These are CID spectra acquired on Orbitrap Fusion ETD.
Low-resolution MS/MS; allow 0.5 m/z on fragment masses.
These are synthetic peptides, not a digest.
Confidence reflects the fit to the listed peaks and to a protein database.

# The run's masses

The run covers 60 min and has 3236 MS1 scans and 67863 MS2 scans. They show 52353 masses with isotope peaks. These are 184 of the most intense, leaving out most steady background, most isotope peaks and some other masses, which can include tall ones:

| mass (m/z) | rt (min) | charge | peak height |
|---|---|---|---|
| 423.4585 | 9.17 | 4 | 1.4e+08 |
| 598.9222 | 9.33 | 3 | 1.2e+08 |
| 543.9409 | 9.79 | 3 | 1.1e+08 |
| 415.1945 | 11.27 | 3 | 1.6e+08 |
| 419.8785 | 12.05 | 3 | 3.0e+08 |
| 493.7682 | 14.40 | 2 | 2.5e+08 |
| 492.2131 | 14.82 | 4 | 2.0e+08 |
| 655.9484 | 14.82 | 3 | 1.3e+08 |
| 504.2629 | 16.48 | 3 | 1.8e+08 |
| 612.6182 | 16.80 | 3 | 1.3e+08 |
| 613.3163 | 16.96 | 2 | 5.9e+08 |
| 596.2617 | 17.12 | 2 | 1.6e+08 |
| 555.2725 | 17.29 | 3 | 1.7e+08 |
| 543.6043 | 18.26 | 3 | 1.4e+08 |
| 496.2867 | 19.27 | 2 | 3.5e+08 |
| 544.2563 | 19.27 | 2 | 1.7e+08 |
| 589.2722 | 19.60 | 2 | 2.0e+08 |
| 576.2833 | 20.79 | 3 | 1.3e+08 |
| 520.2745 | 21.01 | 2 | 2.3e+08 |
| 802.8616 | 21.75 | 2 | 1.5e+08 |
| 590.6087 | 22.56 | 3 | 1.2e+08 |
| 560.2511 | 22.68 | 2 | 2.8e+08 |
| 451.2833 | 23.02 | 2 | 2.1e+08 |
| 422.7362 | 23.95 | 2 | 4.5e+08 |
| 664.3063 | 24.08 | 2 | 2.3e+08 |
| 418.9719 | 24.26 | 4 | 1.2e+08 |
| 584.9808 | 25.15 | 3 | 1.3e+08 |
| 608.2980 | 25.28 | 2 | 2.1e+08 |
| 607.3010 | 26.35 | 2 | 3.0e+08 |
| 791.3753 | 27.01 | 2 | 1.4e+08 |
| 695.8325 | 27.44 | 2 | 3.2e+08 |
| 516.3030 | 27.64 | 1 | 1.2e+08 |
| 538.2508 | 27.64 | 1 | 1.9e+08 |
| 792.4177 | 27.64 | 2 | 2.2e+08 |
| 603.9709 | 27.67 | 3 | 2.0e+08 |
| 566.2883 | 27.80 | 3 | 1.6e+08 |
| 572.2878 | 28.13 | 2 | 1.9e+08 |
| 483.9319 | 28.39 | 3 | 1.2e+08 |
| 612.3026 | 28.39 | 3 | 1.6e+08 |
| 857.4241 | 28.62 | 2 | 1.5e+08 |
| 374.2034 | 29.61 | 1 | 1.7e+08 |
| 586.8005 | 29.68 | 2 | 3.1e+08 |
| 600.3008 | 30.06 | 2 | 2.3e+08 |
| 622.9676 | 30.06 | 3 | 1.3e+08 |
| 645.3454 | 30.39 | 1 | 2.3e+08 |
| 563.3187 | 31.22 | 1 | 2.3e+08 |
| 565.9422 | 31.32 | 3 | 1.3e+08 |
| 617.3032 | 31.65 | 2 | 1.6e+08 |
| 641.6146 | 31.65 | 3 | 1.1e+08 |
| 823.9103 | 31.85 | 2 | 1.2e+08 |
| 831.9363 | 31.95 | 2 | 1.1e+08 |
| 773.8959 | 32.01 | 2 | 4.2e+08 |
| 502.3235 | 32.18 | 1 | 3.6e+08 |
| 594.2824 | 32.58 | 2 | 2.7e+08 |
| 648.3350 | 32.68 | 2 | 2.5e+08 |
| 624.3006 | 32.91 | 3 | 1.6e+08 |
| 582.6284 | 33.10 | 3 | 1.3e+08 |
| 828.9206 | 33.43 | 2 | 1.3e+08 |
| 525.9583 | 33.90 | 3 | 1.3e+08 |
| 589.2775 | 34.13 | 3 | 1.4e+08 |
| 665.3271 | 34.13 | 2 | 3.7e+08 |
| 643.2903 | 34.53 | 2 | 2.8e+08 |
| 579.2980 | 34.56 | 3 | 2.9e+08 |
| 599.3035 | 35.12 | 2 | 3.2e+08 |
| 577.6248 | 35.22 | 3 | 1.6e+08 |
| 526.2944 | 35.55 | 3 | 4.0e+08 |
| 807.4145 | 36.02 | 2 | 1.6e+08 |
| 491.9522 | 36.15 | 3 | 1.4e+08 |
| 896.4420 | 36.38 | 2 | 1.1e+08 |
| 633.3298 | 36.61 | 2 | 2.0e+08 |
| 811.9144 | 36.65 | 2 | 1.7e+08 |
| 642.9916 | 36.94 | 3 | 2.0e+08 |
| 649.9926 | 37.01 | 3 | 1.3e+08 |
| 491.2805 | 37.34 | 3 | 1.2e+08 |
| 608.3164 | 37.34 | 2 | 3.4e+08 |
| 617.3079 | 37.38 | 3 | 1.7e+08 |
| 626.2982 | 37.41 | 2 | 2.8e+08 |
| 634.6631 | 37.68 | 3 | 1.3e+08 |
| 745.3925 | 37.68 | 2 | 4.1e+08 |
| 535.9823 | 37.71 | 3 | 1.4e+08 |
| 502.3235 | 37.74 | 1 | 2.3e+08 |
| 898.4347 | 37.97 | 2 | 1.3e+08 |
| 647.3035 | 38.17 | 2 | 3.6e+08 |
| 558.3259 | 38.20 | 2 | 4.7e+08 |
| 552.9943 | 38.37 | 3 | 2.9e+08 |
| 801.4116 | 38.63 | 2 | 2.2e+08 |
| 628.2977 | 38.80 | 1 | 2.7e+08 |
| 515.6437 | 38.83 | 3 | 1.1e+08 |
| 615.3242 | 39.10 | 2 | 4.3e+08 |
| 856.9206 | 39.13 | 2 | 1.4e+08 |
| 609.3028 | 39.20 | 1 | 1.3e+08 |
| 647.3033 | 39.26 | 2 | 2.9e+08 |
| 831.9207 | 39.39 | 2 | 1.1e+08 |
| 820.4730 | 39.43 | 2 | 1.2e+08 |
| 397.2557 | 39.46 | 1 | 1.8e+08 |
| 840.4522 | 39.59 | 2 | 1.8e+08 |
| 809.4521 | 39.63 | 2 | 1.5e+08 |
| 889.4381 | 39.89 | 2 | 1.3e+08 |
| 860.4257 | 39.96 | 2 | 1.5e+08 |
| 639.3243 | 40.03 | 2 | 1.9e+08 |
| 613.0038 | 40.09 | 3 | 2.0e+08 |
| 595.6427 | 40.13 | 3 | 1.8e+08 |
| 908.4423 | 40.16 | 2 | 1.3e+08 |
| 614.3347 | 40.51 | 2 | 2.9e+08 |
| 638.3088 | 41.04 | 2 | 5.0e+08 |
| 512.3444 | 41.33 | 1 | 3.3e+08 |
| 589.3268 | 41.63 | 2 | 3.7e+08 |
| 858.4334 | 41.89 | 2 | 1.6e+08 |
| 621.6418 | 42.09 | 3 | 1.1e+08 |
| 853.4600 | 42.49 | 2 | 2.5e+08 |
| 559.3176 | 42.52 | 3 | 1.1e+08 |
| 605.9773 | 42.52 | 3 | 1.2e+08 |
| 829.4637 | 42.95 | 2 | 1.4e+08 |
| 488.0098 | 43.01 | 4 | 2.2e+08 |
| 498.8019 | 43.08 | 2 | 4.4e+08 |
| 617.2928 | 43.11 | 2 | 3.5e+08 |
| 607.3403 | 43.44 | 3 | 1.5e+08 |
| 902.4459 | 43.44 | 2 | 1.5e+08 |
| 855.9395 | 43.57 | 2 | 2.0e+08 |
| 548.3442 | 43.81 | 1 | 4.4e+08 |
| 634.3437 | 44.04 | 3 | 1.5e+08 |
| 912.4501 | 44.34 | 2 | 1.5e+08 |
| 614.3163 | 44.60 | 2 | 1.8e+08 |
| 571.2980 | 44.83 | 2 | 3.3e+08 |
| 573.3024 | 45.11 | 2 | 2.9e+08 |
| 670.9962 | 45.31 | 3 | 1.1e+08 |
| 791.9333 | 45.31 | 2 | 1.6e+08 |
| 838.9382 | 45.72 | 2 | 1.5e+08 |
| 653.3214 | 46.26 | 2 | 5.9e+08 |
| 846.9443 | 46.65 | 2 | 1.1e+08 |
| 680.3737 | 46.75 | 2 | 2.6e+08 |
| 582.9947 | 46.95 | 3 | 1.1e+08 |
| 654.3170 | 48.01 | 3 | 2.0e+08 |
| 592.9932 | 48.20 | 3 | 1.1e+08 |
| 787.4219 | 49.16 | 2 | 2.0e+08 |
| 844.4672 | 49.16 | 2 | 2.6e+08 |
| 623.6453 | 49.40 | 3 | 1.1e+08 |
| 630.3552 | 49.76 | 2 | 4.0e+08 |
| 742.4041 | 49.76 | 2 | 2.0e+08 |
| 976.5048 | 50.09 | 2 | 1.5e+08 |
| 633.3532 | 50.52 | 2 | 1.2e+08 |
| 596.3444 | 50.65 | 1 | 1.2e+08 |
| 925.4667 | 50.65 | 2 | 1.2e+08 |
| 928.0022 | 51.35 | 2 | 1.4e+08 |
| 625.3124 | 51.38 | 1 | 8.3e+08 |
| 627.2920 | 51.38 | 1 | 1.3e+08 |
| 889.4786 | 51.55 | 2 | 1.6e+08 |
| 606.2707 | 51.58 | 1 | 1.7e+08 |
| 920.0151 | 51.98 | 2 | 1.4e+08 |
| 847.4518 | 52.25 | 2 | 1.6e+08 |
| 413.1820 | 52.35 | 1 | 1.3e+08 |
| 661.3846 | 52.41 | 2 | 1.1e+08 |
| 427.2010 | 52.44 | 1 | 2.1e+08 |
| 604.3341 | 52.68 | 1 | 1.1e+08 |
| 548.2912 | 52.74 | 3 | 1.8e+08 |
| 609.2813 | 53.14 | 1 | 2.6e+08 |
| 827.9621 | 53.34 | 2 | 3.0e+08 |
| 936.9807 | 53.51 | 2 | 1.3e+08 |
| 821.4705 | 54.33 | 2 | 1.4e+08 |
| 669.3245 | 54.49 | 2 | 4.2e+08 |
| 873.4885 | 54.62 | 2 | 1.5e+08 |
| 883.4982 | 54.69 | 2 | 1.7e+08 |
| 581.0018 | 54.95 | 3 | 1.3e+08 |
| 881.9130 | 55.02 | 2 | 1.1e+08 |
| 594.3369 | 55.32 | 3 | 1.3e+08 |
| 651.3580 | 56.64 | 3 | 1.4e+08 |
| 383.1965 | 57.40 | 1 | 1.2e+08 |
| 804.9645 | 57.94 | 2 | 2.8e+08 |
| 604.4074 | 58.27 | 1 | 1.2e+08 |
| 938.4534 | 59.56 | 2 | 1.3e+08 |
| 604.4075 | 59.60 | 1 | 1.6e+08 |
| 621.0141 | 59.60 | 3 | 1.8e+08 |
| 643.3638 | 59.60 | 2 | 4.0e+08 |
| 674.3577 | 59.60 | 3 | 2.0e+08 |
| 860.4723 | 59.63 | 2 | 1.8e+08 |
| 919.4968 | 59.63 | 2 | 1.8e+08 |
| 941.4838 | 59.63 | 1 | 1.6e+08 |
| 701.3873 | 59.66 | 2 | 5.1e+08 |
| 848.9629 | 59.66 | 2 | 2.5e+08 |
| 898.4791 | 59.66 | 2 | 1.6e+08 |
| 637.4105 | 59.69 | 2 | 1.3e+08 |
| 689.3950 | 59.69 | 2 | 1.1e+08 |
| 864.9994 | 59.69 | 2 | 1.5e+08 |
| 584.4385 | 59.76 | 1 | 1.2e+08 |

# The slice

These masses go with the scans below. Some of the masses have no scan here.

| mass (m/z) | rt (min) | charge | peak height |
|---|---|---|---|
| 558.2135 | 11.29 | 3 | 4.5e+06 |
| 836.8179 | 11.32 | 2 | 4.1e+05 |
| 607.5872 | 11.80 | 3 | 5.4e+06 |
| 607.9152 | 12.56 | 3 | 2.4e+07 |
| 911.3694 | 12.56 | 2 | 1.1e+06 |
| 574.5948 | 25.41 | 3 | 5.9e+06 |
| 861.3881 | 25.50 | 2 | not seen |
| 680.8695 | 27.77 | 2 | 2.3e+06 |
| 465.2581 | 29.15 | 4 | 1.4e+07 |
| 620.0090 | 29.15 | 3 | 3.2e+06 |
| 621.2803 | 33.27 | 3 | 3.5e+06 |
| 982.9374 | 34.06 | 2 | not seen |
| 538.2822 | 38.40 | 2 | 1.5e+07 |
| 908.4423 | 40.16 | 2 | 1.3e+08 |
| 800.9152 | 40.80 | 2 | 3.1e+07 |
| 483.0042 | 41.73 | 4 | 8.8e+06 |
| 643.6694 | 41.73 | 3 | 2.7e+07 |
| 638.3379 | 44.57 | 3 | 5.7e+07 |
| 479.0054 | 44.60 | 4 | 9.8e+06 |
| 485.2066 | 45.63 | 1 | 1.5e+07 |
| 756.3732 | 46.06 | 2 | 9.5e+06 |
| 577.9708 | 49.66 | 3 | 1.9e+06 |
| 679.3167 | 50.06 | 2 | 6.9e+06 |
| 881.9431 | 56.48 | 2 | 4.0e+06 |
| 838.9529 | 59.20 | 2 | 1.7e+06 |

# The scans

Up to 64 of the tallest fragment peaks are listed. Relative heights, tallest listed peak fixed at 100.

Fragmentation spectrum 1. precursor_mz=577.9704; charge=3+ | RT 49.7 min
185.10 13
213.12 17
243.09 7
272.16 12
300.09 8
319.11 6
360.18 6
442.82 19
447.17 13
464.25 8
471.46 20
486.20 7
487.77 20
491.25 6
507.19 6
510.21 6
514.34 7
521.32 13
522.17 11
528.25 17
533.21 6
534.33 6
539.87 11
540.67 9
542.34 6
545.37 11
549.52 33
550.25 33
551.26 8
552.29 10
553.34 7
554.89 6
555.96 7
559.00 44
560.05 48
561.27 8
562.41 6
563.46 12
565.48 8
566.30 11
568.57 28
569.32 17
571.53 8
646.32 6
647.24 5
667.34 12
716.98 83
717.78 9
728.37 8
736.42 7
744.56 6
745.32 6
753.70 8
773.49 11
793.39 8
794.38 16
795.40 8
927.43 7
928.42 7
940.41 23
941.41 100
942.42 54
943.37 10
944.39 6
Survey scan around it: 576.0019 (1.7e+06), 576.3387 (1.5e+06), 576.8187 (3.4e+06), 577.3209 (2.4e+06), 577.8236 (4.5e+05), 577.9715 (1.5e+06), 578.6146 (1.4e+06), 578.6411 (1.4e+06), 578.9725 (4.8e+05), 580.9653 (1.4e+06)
Sequence: WIVDYIHIFGQGQR
How sure: very strong
Ions assigned:
- 716.98: y(12)++
- 528.25: y(9)++ or y(5)-NH3
- 272.16: a(2)
- 667.34: y(11)++
- 545.37: y(5)
- 773.49: y(13)++
- 300.09: b(2)
- 464.25: b(7)++
- 927.43: b(7)
- 514.34: b(4)
- 360.18: y(3)

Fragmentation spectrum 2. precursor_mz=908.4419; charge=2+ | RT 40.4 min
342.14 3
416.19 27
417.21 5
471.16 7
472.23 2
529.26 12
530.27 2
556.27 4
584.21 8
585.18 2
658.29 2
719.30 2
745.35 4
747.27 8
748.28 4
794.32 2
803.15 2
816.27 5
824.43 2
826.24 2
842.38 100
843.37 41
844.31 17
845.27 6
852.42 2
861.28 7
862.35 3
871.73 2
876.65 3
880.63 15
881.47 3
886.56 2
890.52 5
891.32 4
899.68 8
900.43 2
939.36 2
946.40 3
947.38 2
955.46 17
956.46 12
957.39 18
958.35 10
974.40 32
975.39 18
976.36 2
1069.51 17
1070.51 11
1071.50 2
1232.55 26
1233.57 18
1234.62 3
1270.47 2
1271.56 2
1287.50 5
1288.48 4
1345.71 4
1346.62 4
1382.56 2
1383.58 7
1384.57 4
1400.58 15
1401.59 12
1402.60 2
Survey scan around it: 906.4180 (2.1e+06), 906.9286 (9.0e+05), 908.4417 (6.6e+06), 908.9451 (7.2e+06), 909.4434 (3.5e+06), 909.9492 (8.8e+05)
Sequence: PDEEIYNLPSELPGSR
How sure: very strong
Ions assigned:
- 842.38: y(8)
- 843.37: y(8) 13C
- 974.40: b(8)
- 416.19: y(4)
- 1232.55: y(11)
- 975.39: b(8) 13C
- 1233.57: y(11) 13C
- 957.39: b(8)-NH3
- 1069.51: y(10)
- 955.46: y(9)
- 1400.58: b(12)
- 956.46: y(9) 13C
- 529.26: y(5)
- 1401.59: b(12) 13C
- 1070.51: y(10) 13C
- 958.35: b(8)-NH3 13C
- 584.21: b(5)
- 899.68: precursor-H2O++
- 747.27: b(6)
- 471.16: b(4)
- 1383.58: b(12)-NH3
- 861.28: b(7)
- 417.21: y(4) 13C
- 1287.50: b(11)
- 556.27: a(5)
- 745.35: y(7)
- 1288.48: b(11) 13C
- 1384.57: b(12)-NH3 13C
- 1346.62: y(12) 13C
- 1345.71: y(12)
- 748.28: b(6) 13C
- 946.40: a(8)
- 862.35: b(7) 13C
- 342.14: b(3)
- 1270.47: b(11)-NH3
- 530.27: y(5) 13C
- 719.30: a(6)
- 658.29: y(6)
- 585.18: b(5) 13C
- 1382.56: b(12)-H2O
- 824.43: y(8)-H2O
- 1271.56: b(11)-NH3 13C
- 472.23: b(4) 13C

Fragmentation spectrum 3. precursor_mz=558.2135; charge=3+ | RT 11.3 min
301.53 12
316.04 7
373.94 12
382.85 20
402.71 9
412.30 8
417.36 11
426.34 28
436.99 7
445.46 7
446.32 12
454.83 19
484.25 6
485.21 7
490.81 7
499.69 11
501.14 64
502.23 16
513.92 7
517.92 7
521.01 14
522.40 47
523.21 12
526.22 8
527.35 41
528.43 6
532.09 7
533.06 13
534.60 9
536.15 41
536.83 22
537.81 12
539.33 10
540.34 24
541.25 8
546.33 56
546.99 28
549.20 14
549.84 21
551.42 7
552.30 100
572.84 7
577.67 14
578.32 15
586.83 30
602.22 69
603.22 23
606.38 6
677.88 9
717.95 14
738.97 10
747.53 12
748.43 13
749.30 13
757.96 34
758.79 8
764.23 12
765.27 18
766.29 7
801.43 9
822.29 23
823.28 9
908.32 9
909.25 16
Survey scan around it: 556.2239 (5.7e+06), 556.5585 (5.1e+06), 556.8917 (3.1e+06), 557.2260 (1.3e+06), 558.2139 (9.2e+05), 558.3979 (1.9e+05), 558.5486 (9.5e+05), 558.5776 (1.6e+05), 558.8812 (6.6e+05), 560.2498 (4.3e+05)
Sequence: ASC(cam)RC(cam)ESGYTGQHC(cam)
How sure: very strong
Ions assigned:
- 552.30: precursor-H2O+++
- 602.22: y(5)
- 501.14: y(4)
- 536.15: b(9)++
- 527.35: b(9)-H2O++
- 757.96: y(12)++
- 586.83: b(10)++
- 426.34: b(7)++
- 822.29: y(7)
- 603.22: y(5) 13C
- 382.85: b(6)++
- 454.83: b(8)++
- 765.27: y(6)
- 909.25: y(8)
- 502.23: y(4) 13C
- 764.23: b(6)
- 738.97: b(13)-H2O++
- 908.32: b(8)
- 677.88: y(11)++
- 823.28: y(7) 13C
- 801.43: y(13)++
- 766.29: y(6) 13C
- 316.04: y(2)
- 606.38: b(11)-H2O++

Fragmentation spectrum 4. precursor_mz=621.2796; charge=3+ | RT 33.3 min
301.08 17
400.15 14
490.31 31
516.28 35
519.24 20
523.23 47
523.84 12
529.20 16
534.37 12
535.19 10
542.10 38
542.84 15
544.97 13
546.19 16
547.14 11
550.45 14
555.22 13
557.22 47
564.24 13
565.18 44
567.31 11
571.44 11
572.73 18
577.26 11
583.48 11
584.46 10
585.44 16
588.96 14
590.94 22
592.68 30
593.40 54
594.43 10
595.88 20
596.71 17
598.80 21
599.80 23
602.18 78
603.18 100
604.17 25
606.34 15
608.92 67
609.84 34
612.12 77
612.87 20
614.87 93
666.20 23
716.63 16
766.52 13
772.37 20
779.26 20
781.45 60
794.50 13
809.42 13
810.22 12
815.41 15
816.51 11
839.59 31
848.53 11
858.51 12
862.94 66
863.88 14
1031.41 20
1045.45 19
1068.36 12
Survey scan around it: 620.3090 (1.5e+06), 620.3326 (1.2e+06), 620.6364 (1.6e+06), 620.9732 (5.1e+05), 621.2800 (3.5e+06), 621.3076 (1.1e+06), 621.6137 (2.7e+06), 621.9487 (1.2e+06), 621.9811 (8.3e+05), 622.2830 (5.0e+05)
Sequence: HYEFSDC(cam)EKFLC(cam)VK
How sure: very strong
Ions assigned:
- 862.94: y(13)++
- 781.45: y(12)++
- 542.10: y(8)++
- 666.20: y(5)
- 599.80: y(9)++
- 598.80: b(9)++
- 779.26: b(6)
- 519.24: y(4)
- 301.08: b(2)
- 794.50: y(6)
- 858.51: b(13)++
- 1068.36: b(8)
- 577.26: b(4)

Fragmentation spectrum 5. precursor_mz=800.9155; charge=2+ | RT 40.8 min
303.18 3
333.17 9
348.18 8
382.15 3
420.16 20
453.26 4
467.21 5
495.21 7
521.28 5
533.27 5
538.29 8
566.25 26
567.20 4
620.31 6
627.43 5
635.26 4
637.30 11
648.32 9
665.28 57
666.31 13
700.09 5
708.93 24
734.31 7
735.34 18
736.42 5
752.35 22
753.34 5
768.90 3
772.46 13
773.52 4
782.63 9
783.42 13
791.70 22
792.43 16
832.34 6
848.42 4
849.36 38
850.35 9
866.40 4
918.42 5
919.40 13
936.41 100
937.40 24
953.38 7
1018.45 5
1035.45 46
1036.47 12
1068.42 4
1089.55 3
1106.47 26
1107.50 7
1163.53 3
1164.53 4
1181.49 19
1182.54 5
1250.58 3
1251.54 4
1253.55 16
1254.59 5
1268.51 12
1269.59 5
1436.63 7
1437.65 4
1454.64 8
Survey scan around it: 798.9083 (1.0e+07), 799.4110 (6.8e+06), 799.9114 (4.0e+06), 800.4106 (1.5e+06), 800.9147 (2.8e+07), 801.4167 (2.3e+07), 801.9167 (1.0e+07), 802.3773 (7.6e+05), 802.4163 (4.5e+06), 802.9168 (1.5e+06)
Sequence: ALYFAVSNSDLSSVK
How sure: very strong
Ions assigned:
- 936.41: y(9)
- 665.28: b(6)
- 1035.45: y(10)
- 849.36: y(8)
- 566.25: b(5)
- 1106.47: y(11)
- 708.93: y(13)++
- 937.40: y(9) 13C
- 791.70: precursor-H2O++
- 752.35: b(7)
- 420.16: y(4)
- 1181.49: b(11)
- 735.34: y(7)
- 1253.55: y(12)
- 919.40: y(9)-NH3
- 666.31: b(6) 13C
- 1268.51: b(12)
- 1036.47: y(10) 13C
- 637.30: a(6)
- 648.32: y(6)
- 333.17: y(3)
- 850.35: y(8) 13C
- 538.29: a(5)
- 348.18: b(3)
- 1454.64: b(14)
- 953.38: b(9)
- 734.31: b(7)-H2O
- 1436.63: b(14)-H2O
- 495.21: b(4)
- 1107.50: y(11) 13C
- 832.34: y(8)-NH3
- 753.34: b(7) 13C
- 918.42: y(9)-H2O
- 627.43: y(12)++
- 533.27: y(5)
- 1182.54: b(11) 13C
- 1254.59: y(12) 13C
- 736.42: y(7) 13C
- 1018.45: y(10)-NH3
- 1269.59: b(12) 13C
- 467.21: a(4)
- 1068.42: b(10)
- 1164.53: b(11)-NH3
- 567.20: b(5) 13C
- 848.42: b(8)-H2O
- 866.40: b(8)
- 1251.54: b(12)-NH3
- 1163.53: b(11)-H2O
- 1089.55: y(11)-NH3
- 1250.58: b(12)-H2O

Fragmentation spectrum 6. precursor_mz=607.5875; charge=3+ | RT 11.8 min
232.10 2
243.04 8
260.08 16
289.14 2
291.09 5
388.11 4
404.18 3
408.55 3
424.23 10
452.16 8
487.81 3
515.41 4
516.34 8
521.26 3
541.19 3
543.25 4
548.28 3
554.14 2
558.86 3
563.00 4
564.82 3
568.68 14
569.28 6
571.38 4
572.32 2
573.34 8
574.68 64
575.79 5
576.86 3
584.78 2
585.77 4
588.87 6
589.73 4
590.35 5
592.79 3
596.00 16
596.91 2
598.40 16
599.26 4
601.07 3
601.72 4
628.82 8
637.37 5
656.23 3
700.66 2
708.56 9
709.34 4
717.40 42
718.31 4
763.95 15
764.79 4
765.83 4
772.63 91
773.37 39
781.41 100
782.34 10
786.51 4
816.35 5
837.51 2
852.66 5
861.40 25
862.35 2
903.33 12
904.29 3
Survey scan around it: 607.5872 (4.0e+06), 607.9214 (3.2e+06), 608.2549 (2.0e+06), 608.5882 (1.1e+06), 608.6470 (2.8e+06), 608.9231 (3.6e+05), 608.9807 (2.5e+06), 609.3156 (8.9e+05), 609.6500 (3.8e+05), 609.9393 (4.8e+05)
Sequence: VC(cam)QC(cam)QNGASC(cam)DHISGK
How sure: very strong
Ions assigned:
- 781.41: y(14)++
- 574.68: y(15)+++ or b(10)-H2O++
- 717.40: y(13)++
- 861.40: y(15)++
- 260.08: b(2)
- 568.68: y(15)-H2O+++
- 903.33: y(8)
- 424.23: b(7)++
- 516.34: y(10)++
- 573.34: y(11)++
- 452.16: y(8)++
- 291.09: y(3)
- 816.35: y(7)
- 637.37: y(12)++
- 388.11: b(3)
- 404.18: y(4)
- 548.28: b(4)
- 541.19: y(5)
- 904.29: y(8) 13C
- 487.81: y(9)++
- 656.23: y(6)
- 232.10: a(2)

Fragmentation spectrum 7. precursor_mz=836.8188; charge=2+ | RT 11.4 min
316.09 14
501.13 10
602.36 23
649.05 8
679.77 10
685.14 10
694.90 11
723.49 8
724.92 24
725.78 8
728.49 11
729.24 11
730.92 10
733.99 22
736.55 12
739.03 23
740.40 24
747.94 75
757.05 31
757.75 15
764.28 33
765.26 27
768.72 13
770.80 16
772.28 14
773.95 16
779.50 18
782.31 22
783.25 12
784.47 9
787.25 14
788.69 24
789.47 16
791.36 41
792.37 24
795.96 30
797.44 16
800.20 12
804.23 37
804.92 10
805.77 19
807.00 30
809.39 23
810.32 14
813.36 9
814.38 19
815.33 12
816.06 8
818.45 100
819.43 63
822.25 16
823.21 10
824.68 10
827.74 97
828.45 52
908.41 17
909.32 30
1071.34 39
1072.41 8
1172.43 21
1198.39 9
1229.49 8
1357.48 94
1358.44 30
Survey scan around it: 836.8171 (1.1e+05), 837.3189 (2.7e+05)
The same neutral mass as scan 3, in a different charge state and at about the same time. Shared peaks include that scan's b(6), b(8), y(2), y(4), y(6), y(7), y(8) and y(12)++.
Sequence: ASC(cam)RC(cam)ESGYTGQHC(cam)
How sure: very strong
Ions assigned:
- 827.74: precursor-H2O++
- 1357.48: b(12)
- 747.94: b(13)++
- 1071.34: b(9)
- 764.28: b(6)
- 909.32: y(8)
- 1358.44: b(12) 13C
- 765.26: y(6)
- 1172.43: b(10)
- 908.41: b(8)
- 822.25: y(7)
- 757.75: y(12)++
- 316.09: y(2)
- 823.21: y(7) 13C
- 501.13: y(4)
- 1198.39: y(10)
- 1229.49: b(11)
- 1072.41: b(9) 13C

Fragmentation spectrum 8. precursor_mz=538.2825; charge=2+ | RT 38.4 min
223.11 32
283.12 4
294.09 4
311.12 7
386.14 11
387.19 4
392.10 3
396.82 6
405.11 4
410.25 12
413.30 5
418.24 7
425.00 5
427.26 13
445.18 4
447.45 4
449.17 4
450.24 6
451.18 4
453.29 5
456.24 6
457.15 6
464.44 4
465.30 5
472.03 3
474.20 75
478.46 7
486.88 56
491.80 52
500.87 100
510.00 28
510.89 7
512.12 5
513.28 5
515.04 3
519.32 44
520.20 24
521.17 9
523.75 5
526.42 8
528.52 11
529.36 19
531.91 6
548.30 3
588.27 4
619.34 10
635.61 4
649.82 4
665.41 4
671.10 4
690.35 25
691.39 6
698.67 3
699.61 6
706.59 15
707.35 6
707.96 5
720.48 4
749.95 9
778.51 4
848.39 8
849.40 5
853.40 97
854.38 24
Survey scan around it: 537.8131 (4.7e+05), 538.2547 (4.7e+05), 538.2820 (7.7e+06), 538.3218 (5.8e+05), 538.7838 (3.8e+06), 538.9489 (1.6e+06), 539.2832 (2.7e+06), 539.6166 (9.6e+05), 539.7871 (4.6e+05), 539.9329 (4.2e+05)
Sequence: TPLHVAAYFG
How sure: very strong
Ions assigned:
- 500.87: b(9)++
- 853.40: b(8)
- 223.11: y(2)
- 690.35: b(7)
- 854.38: b(8) 13C
- 529.36: precursor-H2O++
- 427.26: b(8)++
- 386.14: y(3)
- 619.34: b(6)
- 691.39: b(7) 13C
- 457.15: y(4)
- 294.09: b(3)-H2O
- 387.19: y(3) 13C
- 449.17: b(4)
- 548.30: b(5)

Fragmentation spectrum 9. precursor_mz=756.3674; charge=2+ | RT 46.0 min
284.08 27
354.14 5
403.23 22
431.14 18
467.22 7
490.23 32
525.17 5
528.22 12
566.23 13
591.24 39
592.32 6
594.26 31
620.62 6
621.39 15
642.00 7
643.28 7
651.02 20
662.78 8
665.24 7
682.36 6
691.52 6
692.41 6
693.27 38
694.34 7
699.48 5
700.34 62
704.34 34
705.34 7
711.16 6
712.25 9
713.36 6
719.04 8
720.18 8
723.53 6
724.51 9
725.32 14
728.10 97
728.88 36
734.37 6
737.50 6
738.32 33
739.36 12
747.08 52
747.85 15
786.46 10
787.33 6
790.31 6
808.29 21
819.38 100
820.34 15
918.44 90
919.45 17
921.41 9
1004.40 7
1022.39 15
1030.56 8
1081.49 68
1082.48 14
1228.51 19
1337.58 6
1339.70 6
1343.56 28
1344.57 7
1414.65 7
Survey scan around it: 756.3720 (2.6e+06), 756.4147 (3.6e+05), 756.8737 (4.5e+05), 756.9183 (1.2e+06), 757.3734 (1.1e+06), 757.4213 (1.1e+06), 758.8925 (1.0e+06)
Sequence: PADFYVDLTSIDR
How sure: strong
Ions assigned:
- 819.38: y(7)
- 918.44: y(8)
- 1081.49: y(9)
- 747.08: precursor-H2O++
- 591.24: y(5)
- 693.27: b(6)
- 704.34: y(6)
- 490.23: y(4)
- 594.26: b(5)
- 1343.56: y(11)
- 284.08: b(3)
- 403.23: y(3)
- 808.29: b(7)
- 1228.51: y(10)
- 431.14: b(4)
- 919.45: y(8) 13C
- 1022.39: b(9)
- 820.34: y(7) 13C
- 1082.48: y(9) 13C
- 566.23: a(5)
- 921.41: b(8)
- 1004.40: b(9)-H2O
- 705.34: y(6) 13C
- 1344.57: y(11) 13C
- 694.34: b(6) 13C
- 665.24: a(6)
- 1414.65: y(12)
- 1337.58: b(12)
- 592.32: y(5) 13C
- 790.31: b(7)-H2O

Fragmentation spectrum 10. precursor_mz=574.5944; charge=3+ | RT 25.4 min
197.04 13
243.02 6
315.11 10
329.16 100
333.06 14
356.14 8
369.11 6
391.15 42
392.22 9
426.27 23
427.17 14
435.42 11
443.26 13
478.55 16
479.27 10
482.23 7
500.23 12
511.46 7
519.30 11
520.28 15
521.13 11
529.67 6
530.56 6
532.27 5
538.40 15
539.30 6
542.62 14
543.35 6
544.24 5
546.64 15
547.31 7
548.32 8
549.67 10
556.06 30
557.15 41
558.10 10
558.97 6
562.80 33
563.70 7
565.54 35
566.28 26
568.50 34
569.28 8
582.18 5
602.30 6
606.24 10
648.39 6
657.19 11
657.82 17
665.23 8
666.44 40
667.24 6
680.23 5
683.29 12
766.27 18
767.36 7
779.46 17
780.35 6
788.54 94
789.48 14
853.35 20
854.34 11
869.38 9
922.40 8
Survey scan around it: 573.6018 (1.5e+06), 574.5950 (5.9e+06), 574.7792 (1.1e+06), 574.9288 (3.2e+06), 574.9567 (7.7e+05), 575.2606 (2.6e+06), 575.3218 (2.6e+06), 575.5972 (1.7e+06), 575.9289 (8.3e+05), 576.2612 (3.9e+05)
Sequence: HAQSSATWSC(cam)SQPFK
How sure: very strong
Ions assigned:
- 788.54: b(14)++
- 391.15: y(3)
- 666.44: b(12)++
- 568.50: precursor-H2O+++
- 426.27: b(8)-H2O++
- 853.35: y(7)
- 766.27: y(6)
- 779.46: b(14)-H2O++
- 478.55: b(9)++
- 520.28: y(8)++
- 333.06: b(7)-H2O++
- 683.29: b(7)
- 854.34: y(7) 13C
- 519.30: y(4)
- 657.19: b(12)-H2O++
- 435.42: b(8)++
- 606.24: y(5) or y(10)++
- 549.67: b(10)-H2O++
- 392.22: y(3) 13C
- 869.38: b(8)
- 665.23: b(7)-H2O
- 767.36: y(6) 13C
- 602.30: b(11)++
- 582.18: b(6)

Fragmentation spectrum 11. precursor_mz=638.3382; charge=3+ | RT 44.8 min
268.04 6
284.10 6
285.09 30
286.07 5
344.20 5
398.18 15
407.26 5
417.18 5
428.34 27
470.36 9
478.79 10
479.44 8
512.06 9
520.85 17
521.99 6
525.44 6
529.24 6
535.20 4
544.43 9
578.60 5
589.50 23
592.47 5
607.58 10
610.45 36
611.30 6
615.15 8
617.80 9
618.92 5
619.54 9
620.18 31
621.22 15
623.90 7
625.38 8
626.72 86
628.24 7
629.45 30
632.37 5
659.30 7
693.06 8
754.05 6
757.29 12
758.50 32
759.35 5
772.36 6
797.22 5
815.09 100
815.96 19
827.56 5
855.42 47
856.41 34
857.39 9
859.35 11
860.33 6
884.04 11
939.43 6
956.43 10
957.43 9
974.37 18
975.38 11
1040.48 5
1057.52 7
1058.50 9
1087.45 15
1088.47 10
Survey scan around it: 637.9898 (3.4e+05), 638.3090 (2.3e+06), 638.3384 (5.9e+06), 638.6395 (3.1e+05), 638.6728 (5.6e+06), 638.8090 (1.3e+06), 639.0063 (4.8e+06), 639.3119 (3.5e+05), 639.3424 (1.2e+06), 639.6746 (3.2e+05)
Sequence: FHLMVEVTTPVHDFLK
How sure: very strong
Ions assigned:
- 815.09: y(14)++
- 855.42: y(7)
- 758.50: y(13)++ or y(6)
- 285.09: b(2)
- 428.34: y(7)++
- 589.50: y(15)+++ or b(15)+++
- 520.85: b(9)-H2O++ or y(9)-NH3++
- 398.18: b(3)
- 757.29: b(6)
- 884.04: b(15)++
- 478.79: y(8)++
- 956.43: y(8)
- 470.36: b(8)-H2O++ or y(8)-NH3++
- 1058.50: b(9)
- 693.06: y(12)++
- 479.44: b(8)++
- 1057.52: y(9)
- 628.24: b(5)
- 659.30: y(5)
- 754.05: b(13)++
- 827.56: b(14)++
- 407.26: y(3)

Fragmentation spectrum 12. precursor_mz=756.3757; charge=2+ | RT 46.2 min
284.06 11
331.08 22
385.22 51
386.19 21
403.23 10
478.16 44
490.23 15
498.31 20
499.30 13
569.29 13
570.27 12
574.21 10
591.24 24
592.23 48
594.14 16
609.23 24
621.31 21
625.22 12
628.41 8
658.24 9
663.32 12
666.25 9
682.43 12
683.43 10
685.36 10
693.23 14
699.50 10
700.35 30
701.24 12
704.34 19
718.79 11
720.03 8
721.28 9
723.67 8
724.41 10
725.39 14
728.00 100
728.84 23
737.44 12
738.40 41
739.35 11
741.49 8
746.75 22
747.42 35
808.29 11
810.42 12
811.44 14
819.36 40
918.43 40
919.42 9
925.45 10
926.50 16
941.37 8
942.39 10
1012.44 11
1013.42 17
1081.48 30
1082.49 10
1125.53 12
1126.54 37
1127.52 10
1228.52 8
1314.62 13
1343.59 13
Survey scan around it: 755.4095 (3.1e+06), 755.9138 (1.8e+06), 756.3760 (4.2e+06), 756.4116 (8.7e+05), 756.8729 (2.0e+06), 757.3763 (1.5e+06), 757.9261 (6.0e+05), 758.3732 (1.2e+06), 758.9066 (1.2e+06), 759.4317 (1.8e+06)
Same precursor as scan 9 and at about the same time. Recurring here: scan 9's y(4), y(5), y(6), y(7), y(8), y(9), y(10) and y(11).
Sequence: PADFYVDLTSIDR
How sure: very strong
Ions assigned:
- 918.43: y(8)
- 819.36: y(7)
- 747.42: precursor-H2O++
- 1081.48: y(9)
- 591.24: y(5)
- 704.34: y(6)
- 594.14: b(5)
- 490.23: y(4)
- 693.23: b(6)
- 1343.59: y(11)
- 808.29: b(7)
- 284.06: b(3)
- 1082.49: y(9) 13C
- 403.23: y(3)
- 574.21: y(5)-NH3
- 919.42: y(8) 13C
- 1228.52: y(10)

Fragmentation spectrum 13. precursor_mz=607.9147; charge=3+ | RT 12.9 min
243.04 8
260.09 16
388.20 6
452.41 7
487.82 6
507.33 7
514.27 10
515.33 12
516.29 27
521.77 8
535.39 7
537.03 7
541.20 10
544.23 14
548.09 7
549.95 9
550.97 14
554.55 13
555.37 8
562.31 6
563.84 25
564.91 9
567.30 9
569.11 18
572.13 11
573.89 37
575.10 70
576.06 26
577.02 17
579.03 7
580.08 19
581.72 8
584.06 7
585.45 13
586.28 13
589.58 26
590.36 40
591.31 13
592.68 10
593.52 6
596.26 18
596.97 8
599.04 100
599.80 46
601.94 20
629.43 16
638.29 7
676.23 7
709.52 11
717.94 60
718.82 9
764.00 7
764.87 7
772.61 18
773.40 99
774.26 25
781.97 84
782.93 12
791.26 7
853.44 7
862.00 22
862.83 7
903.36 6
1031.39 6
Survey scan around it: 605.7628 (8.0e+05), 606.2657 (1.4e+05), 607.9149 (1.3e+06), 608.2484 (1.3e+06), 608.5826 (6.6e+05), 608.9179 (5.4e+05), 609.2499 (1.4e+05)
Compared with scan 6, this peptide measures about 0.98 Da heavier. Shared peaks include that scan's b(2), b(3), b(4), y(5), y(8), y(8)++, y(9)++ and y(10)++.
Sequence: VC(cam)QC(cam)QN(deam)GASC(cam)DHISGK
How sure: very strong
Ions assigned:
- 781.97: y(14)++
- 575.10: y(15)+++ or b(10)-H2O++
- 717.94: y(13)++
- 573.89: y(11)++
- 516.29: y(10)++
- 862.00: y(15)++
- 601.94: precursor-H2O+++
- 260.09: b(2)
- 541.20: y(5)
- 521.77: y(14)+++
- 791.26: b(6)
- 548.09: b(4)
- 452.41: y(8)++
- 507.33: y(10)-H2O++
- 676.23: b(5)
- 1031.39: y(10)
- 903.36: y(8)
- 388.20: b(3)
- 487.82: y(9)++

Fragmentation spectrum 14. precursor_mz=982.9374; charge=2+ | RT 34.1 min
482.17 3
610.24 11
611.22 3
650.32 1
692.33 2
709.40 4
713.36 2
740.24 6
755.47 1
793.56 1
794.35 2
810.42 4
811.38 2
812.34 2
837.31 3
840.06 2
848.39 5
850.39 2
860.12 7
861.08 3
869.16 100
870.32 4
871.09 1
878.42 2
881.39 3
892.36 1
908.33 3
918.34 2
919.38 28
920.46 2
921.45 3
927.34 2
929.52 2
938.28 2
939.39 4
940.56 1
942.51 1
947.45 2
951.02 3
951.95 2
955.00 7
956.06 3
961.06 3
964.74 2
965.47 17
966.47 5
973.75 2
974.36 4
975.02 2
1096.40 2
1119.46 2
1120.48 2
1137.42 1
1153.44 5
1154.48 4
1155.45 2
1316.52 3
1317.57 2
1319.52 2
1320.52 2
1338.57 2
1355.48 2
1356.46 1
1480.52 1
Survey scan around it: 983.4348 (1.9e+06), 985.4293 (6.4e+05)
Sequence: EVPC(cam)YYGNTATVQC(cam)FR
How sure: very strong
Ions assigned:
- 869.16: b(7) or y(14)++
- 965.47: b(8)-H2O or y(8)-NH3
- 610.24: y(4)
- 1153.44: y(10)
- 810.42: y(6)
- 709.40: y(5)
- 1154.48: y(10) 13C
- 1316.52: y(11)
- 482.17: y(3)
- 881.39: y(7)
- 611.22: y(4) 13C
- 812.34: b(6)
- 1317.57: y(11) 13C
- 811.38: y(6) 13C
- 1355.48: b(12)
- 1356.46: b(12) 13C

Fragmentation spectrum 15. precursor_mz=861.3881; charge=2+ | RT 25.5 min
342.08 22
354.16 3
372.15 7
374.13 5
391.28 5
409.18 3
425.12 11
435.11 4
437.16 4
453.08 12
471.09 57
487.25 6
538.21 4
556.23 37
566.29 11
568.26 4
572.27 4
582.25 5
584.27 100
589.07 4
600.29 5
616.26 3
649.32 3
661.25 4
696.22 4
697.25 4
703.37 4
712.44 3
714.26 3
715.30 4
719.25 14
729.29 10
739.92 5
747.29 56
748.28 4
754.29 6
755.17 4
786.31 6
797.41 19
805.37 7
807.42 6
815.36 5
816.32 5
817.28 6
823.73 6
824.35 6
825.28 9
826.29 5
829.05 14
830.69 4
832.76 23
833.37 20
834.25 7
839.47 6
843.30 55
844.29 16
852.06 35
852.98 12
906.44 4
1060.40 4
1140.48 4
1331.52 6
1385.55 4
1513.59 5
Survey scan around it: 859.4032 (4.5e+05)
Sequence: HAQSSATWSC(cam)SQPFK
How sure: weak
Ions assigned:
- 852.06: precursor-H2O++
- 342.08: b(7)++
- 1331.52: b(12)
- 1513.59: y(13)
- 391.28: y(3)
- 374.13: y(3)-NH3
- 582.25: b(6)
- 1385.55: y(12)
- 1140.48: y(9)

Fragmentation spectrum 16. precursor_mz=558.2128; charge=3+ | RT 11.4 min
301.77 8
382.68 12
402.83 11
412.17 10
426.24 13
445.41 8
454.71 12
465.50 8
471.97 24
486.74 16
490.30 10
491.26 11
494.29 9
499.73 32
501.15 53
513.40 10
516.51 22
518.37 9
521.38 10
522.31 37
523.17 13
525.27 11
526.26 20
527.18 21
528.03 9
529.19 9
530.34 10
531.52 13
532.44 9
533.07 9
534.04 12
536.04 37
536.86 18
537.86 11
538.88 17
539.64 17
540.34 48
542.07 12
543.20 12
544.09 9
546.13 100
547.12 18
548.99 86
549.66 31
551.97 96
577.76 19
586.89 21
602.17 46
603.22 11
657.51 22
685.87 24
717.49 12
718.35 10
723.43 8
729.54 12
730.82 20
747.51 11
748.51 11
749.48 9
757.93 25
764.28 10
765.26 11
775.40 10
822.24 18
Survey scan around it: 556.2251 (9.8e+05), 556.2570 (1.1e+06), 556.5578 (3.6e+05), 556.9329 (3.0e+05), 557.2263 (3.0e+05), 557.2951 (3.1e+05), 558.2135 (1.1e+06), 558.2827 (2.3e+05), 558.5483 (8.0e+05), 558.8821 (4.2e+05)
The same precursor as scan 3 and at about the same time. The peaks in common include scan 3's b(8)++, b(9)++, b(10)++, y(4), y(5), y(6), y(7) and y(12)++.
Sequence: ASC(cam)RC(cam)ESGYTGQHC(cam)
How sure: very strong
Ions assigned:
- 501.15: y(4)
- 602.17: y(5)
- 536.04: b(9)++
- 757.93: y(12)++
- 586.89: b(10)++
- 822.24: y(7)
- 454.71: b(8)++
- 765.26: y(6)
- 603.22: y(5) 13C
- 764.28: b(6)

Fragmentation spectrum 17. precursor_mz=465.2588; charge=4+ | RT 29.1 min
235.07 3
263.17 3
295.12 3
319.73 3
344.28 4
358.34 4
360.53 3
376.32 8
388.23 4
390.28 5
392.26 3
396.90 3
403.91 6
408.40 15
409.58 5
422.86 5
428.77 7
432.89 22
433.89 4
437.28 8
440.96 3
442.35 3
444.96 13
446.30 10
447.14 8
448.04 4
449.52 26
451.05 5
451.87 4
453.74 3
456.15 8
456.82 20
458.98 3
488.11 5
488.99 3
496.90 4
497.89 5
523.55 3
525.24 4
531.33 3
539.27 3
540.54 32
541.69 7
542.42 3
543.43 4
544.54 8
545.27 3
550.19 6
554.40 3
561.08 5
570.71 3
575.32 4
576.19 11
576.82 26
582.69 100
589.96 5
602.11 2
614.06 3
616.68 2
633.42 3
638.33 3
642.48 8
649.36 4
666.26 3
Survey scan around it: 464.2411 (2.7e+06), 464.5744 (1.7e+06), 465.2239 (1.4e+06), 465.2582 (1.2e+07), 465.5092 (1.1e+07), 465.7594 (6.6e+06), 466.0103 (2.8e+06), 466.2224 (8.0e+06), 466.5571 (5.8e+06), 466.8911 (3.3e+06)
Sequence: IPHVQGM(ox)SQILIHVNR
How sure: very strong
Ions assigned:
- 582.69: y(15)+++
- 540.54: y(9)++
- 432.89: y(7)++
- 376.32: y(6)++
- 642.48: y(11)++
- 388.23: y(3)
- 525.24: y(4)
- 575.32: b(5)
- 638.33: y(5)

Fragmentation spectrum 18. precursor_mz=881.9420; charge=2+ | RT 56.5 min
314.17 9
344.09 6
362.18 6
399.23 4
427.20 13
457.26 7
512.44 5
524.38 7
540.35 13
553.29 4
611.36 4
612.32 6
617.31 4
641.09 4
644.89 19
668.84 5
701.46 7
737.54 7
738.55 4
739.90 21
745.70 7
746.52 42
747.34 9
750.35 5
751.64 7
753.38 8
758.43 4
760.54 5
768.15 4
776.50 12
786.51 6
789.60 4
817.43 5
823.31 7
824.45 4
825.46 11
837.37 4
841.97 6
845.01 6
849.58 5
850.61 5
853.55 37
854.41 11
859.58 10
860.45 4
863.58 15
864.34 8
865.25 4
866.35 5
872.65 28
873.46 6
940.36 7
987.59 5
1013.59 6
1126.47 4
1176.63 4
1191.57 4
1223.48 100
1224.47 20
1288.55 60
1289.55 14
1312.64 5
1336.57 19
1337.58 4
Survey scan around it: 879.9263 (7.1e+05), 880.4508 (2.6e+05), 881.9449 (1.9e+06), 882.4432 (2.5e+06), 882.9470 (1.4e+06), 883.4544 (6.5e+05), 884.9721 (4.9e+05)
Sequence: IEAILPWGPTDIDHW
How sure: very strong
Ions assigned:
- 1223.48: y(10)
- 1288.55: b(12)-H2O
- 872.65: precursor-H2O++
- 1224.47: y(10) 13C
- 1336.57: y(11)
- 1289.55: b(12)-H2O 13C
- 427.20: b(4)
- 540.35: b(5)
- 825.46: y(14)++
- 314.17: b(3)
- 457.26: y(3)
- 940.36: y(8)
- 823.31: b(7)
- 612.32: y(10)++
- 668.84: y(11)++
- 1337.58: y(11) 13C
- 1126.47: y(9)
- 399.23: a(4)
- 824.45: b(7) 13C

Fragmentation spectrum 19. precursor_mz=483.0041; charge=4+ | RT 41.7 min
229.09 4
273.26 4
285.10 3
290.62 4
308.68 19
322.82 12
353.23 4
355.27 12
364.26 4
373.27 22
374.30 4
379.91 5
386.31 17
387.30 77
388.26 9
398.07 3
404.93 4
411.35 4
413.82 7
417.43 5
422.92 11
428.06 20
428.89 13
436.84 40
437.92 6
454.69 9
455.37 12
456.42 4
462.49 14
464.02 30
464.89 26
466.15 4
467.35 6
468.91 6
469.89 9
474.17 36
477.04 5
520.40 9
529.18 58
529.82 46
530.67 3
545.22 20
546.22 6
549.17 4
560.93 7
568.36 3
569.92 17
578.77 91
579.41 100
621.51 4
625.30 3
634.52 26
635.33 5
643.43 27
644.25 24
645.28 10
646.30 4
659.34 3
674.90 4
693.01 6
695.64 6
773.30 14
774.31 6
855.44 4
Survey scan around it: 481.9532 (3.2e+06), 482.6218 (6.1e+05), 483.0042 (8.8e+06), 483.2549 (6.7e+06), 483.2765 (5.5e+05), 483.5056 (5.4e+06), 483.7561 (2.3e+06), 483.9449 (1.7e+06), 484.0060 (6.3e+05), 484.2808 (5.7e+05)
Against scan 11, this peptide measures about 15.99 Da heavier. Shared peaks include scan 11's b(2), b(3), y(5), y(7) and y(12)++. Shifted by that mass: that scan's b(6) to 773.30.
Sequence: FHLM(ox)VEVTTPVHDFLK
How sure: very strong
Ions assigned:
- 578.77: y(10)++
- 387.30: b(6)++
- 529.18: y(9)++
- 436.84: b(7)++
- 643.43: y(11)++
- 634.52: y(11)-H2O++
- 545.22: b(4)
- 569.92: y(10)-H2O++
- 386.31: y(10)+++
- 773.30: b(6)
- 462.49: y(12)+++
- 322.82: b(5)++
- 520.40: y(9)-H2O++
- 469.89: y(8)-H2O++ or b(12)+++
- 546.22: b(4) 13C
- 774.31: b(6) 13C
- 693.01: y(12)++
- 855.44: y(7)
- 659.34: y(5)
- 285.10: b(2)
- 398.07: b(3)

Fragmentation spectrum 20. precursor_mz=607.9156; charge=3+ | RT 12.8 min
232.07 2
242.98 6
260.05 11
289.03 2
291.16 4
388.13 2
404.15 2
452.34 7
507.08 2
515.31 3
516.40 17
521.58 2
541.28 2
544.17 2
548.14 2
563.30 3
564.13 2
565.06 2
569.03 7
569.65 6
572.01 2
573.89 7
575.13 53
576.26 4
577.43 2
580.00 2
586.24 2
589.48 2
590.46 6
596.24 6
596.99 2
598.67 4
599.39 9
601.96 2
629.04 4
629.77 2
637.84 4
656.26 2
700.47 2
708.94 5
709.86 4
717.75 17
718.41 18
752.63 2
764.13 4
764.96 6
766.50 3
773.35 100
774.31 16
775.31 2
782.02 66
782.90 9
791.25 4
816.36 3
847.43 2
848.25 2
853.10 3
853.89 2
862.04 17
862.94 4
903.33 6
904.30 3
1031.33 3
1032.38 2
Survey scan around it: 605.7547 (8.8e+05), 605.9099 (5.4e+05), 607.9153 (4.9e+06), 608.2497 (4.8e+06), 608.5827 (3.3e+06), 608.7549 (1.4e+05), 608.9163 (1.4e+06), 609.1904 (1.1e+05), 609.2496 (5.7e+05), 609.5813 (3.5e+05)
Same precursor as scan 13 and at about the same time. Recurring here: that scan's y(8), y(8)++, y(10), y(10)++, y(11)++, y(13)++, y(14)++ and y(15)++.
Sequence: VC(cam)QC(cam)QN(deam)GASC(cam)DHISGK
How sure: very strong
Ions assigned:
- 782.02: y(14)++
- 575.13: y(15)+++
- 862.04: y(15)++
- 516.40: y(10)++
- 717.75: y(13)++
- 260.05: b(2)
- 452.34: y(8)++
- 573.89: y(11)++
- 903.33: y(8)
- 637.84: y(12)++
- 791.25: b(6)
- 291.16: y(3)
- 816.36: y(7)
- 1031.33: y(10)
- 766.50: b(13)++
- 904.30: y(8) 13C
- 388.13: b(3)
- 404.15: y(4)
- 848.25: b(7)
- 548.14: b(4)
- 541.28: y(5)
- 1032.38: y(10) 13C

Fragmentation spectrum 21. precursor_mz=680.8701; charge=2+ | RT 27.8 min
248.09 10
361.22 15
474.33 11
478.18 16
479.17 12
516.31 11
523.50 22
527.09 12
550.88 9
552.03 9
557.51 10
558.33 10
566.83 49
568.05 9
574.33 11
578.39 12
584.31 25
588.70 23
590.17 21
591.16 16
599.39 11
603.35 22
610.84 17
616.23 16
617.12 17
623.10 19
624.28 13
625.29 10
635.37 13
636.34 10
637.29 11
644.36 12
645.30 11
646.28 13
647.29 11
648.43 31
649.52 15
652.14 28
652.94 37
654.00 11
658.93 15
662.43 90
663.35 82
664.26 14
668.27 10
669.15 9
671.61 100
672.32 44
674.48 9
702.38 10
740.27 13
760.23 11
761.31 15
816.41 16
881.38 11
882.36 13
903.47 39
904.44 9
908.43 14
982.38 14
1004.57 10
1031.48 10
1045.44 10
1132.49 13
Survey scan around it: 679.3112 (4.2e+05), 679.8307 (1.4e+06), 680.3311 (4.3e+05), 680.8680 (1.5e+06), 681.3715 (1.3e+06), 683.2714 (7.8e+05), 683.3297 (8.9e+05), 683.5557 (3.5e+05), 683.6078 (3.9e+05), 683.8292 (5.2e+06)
Sequence: EVTQSNVEIITK
How sure: very strong
Ions assigned:
- 671.61: precursor-H2O++
- 566.83: y(10)++
- 903.47: y(8)
- 603.35: y(5)
- 816.41: y(7)
- 361.22: y(3)
- 982.38: b(9)-H2O
- 1132.49: y(10)
- 740.27: b(7)-H2O
- 516.31: y(9)++
- 474.33: y(4)
- 702.38: y(6)
- 1031.48: y(9)
- 248.09: y(2)
- 904.44: y(8) 13C

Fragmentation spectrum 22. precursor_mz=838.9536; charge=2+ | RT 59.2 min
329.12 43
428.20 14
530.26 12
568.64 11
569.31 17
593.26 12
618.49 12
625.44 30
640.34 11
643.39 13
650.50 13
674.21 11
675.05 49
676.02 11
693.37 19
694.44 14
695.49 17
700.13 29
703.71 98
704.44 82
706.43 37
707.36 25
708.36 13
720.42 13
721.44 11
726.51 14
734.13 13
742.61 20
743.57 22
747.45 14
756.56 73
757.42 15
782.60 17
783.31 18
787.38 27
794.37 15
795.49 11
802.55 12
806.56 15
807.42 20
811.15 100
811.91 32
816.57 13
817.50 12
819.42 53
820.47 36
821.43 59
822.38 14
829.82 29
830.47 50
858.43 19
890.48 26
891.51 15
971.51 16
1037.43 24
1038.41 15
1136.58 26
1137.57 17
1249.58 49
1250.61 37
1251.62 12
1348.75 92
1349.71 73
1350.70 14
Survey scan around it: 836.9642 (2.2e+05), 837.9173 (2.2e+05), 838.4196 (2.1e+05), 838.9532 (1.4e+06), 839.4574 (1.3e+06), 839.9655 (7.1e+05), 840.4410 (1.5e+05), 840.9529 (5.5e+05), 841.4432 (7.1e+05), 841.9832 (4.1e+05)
Sequence: VSDKYLLAM(ox)VIVYF
How sure: very strong
Ions assigned:
- 1348.75: b(12)
- 1349.71: b(12) 13C
- 756.56: b(13)++
- 819.42: b(7)
- 675.05: b(12)++
- 1249.58: b(11)
- 329.12: y(2)
- 1250.61: b(11) 13C
- 706.43: b(6)
- 820.47: b(7) 13C
- 625.44: b(11)++
- 829.82: precursor-H2O++
- 787.38: y(6)
- 890.48: b(8)
- 1136.58: b(10)
- 1037.43: b(9)
- 858.43: y(7)
- 1137.57: b(10) 13C
- 971.51: y(8)
- 891.51: b(8) 13C
- 1038.41: b(9) 13C
- 428.20: y(3)
- 593.26: b(5)
- 640.34: y(5)

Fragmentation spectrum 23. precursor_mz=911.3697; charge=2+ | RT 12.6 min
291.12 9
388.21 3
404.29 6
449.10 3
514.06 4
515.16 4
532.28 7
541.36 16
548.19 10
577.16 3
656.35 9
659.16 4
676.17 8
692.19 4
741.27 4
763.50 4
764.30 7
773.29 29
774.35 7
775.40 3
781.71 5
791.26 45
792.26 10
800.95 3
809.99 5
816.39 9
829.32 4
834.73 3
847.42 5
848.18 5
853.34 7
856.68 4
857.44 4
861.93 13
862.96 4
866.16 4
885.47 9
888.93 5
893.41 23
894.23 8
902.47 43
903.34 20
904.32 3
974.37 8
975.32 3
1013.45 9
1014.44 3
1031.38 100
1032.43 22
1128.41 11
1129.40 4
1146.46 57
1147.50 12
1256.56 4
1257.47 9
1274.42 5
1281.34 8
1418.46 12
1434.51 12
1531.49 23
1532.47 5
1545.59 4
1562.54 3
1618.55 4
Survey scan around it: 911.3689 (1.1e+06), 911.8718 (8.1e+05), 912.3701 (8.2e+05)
The same neutral mass as scan 20, at another charge and at about the same time. Recurring here: that scan's y(3), y(4), y(5), y(7), y(8), y(10), y(14)++ and y(15)++.
Sequence: VC(cam)QC(cam)QN(deam)GASC(cam)DHISGK
How sure: very strong
Ions assigned:
- 1031.38: y(10)
- 1146.46: y(11)
- 791.26: b(6)
- 902.47: precursor-H2O++
- 773.29: b(6)-H2O
- 1531.49: b(13)
- 1032.43: y(10) 13C
- 903.34: y(8)
- 541.36: y(5)
- 861.93: y(15)++
- 1418.46: b(12)
- 1147.50: y(11) 13C
- 1434.51: y(13)
- 1128.41: y(11)-H2O
- 792.26: b(6) 13C
- 548.19: b(4)
- 816.39: y(7)
- 291.12: y(3)
- 1257.47: y(12)-NH3
- 656.35: y(6)
- 1013.45: y(10)-H2O
- 974.37: y(9)
- 1281.34: b(11)
- 676.17: b(5)
- 404.29: y(4)
- 1274.42: y(12)
- 781.71: y(14)++
- 1532.47: b(13) 13C
- 659.16: b(5)-NH3
- 1256.56: y(12)-H2O
- 1545.59: y(14)-NH3
- 1618.55: b(14)
- 388.21: b(3)
- 904.32: y(8) 13C
- 975.32: y(9) 13C
- 1562.54: y(14)

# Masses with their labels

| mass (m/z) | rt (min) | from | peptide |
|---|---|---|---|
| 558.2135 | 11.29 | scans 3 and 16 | ASC(cam)RC(cam)ESGYTGQHC(cam) |
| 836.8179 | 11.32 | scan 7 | ASC(cam)RC(cam)ESGYTGQHC(cam) |
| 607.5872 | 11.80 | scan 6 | VC(cam)QC(cam)QNGASC(cam)DHISGK |
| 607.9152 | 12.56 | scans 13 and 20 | VC(cam)QC(cam)QN(deam)GASC(cam)DHISGK |
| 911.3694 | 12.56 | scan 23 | VC(cam)QC(cam)QN(deam)GASC(cam)DHISGK |
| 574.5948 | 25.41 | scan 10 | HAQSSATWSC(cam)SQPFK |
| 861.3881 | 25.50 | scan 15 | HAQSSATWSC(cam)SQPFK (uncertain) |
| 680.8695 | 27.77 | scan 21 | EVTQSNVEIITK |
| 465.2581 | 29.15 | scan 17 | IPHVQGM(ox)SQILIHVNR |
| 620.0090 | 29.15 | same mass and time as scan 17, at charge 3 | IPHVQGM(ox)SQILIHVNR |
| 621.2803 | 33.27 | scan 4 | HYEFSDC(cam)EKFLC(cam)VK |
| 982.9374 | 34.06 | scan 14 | EVPC(cam)YYGNTATVQC(cam)FR |
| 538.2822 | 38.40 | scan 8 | TPLHVAAYFG |
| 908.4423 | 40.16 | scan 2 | PDEEIYNLPSELPGSR |
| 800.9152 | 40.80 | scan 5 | ALYFAVSNSDLSSVK |
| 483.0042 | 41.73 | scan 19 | FHLM(ox)VEVTTPVHDFLK |
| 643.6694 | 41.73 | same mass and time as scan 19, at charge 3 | FHLM(ox)VEVTTPVHDFLK |
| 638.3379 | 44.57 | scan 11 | FHLMVEVTTPVHDFLK |
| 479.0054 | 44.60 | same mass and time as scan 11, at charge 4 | FHLMVEVTTPVHDFLK |
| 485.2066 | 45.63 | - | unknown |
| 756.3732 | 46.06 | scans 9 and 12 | PADFYVDLTSIDR |
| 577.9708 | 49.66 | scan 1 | WIVDYIHIFGQGQR |
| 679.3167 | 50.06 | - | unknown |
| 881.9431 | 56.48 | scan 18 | IEAILPWGPTDIDHW |
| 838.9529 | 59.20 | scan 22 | VSDKYLLAM(ox)VIVYF |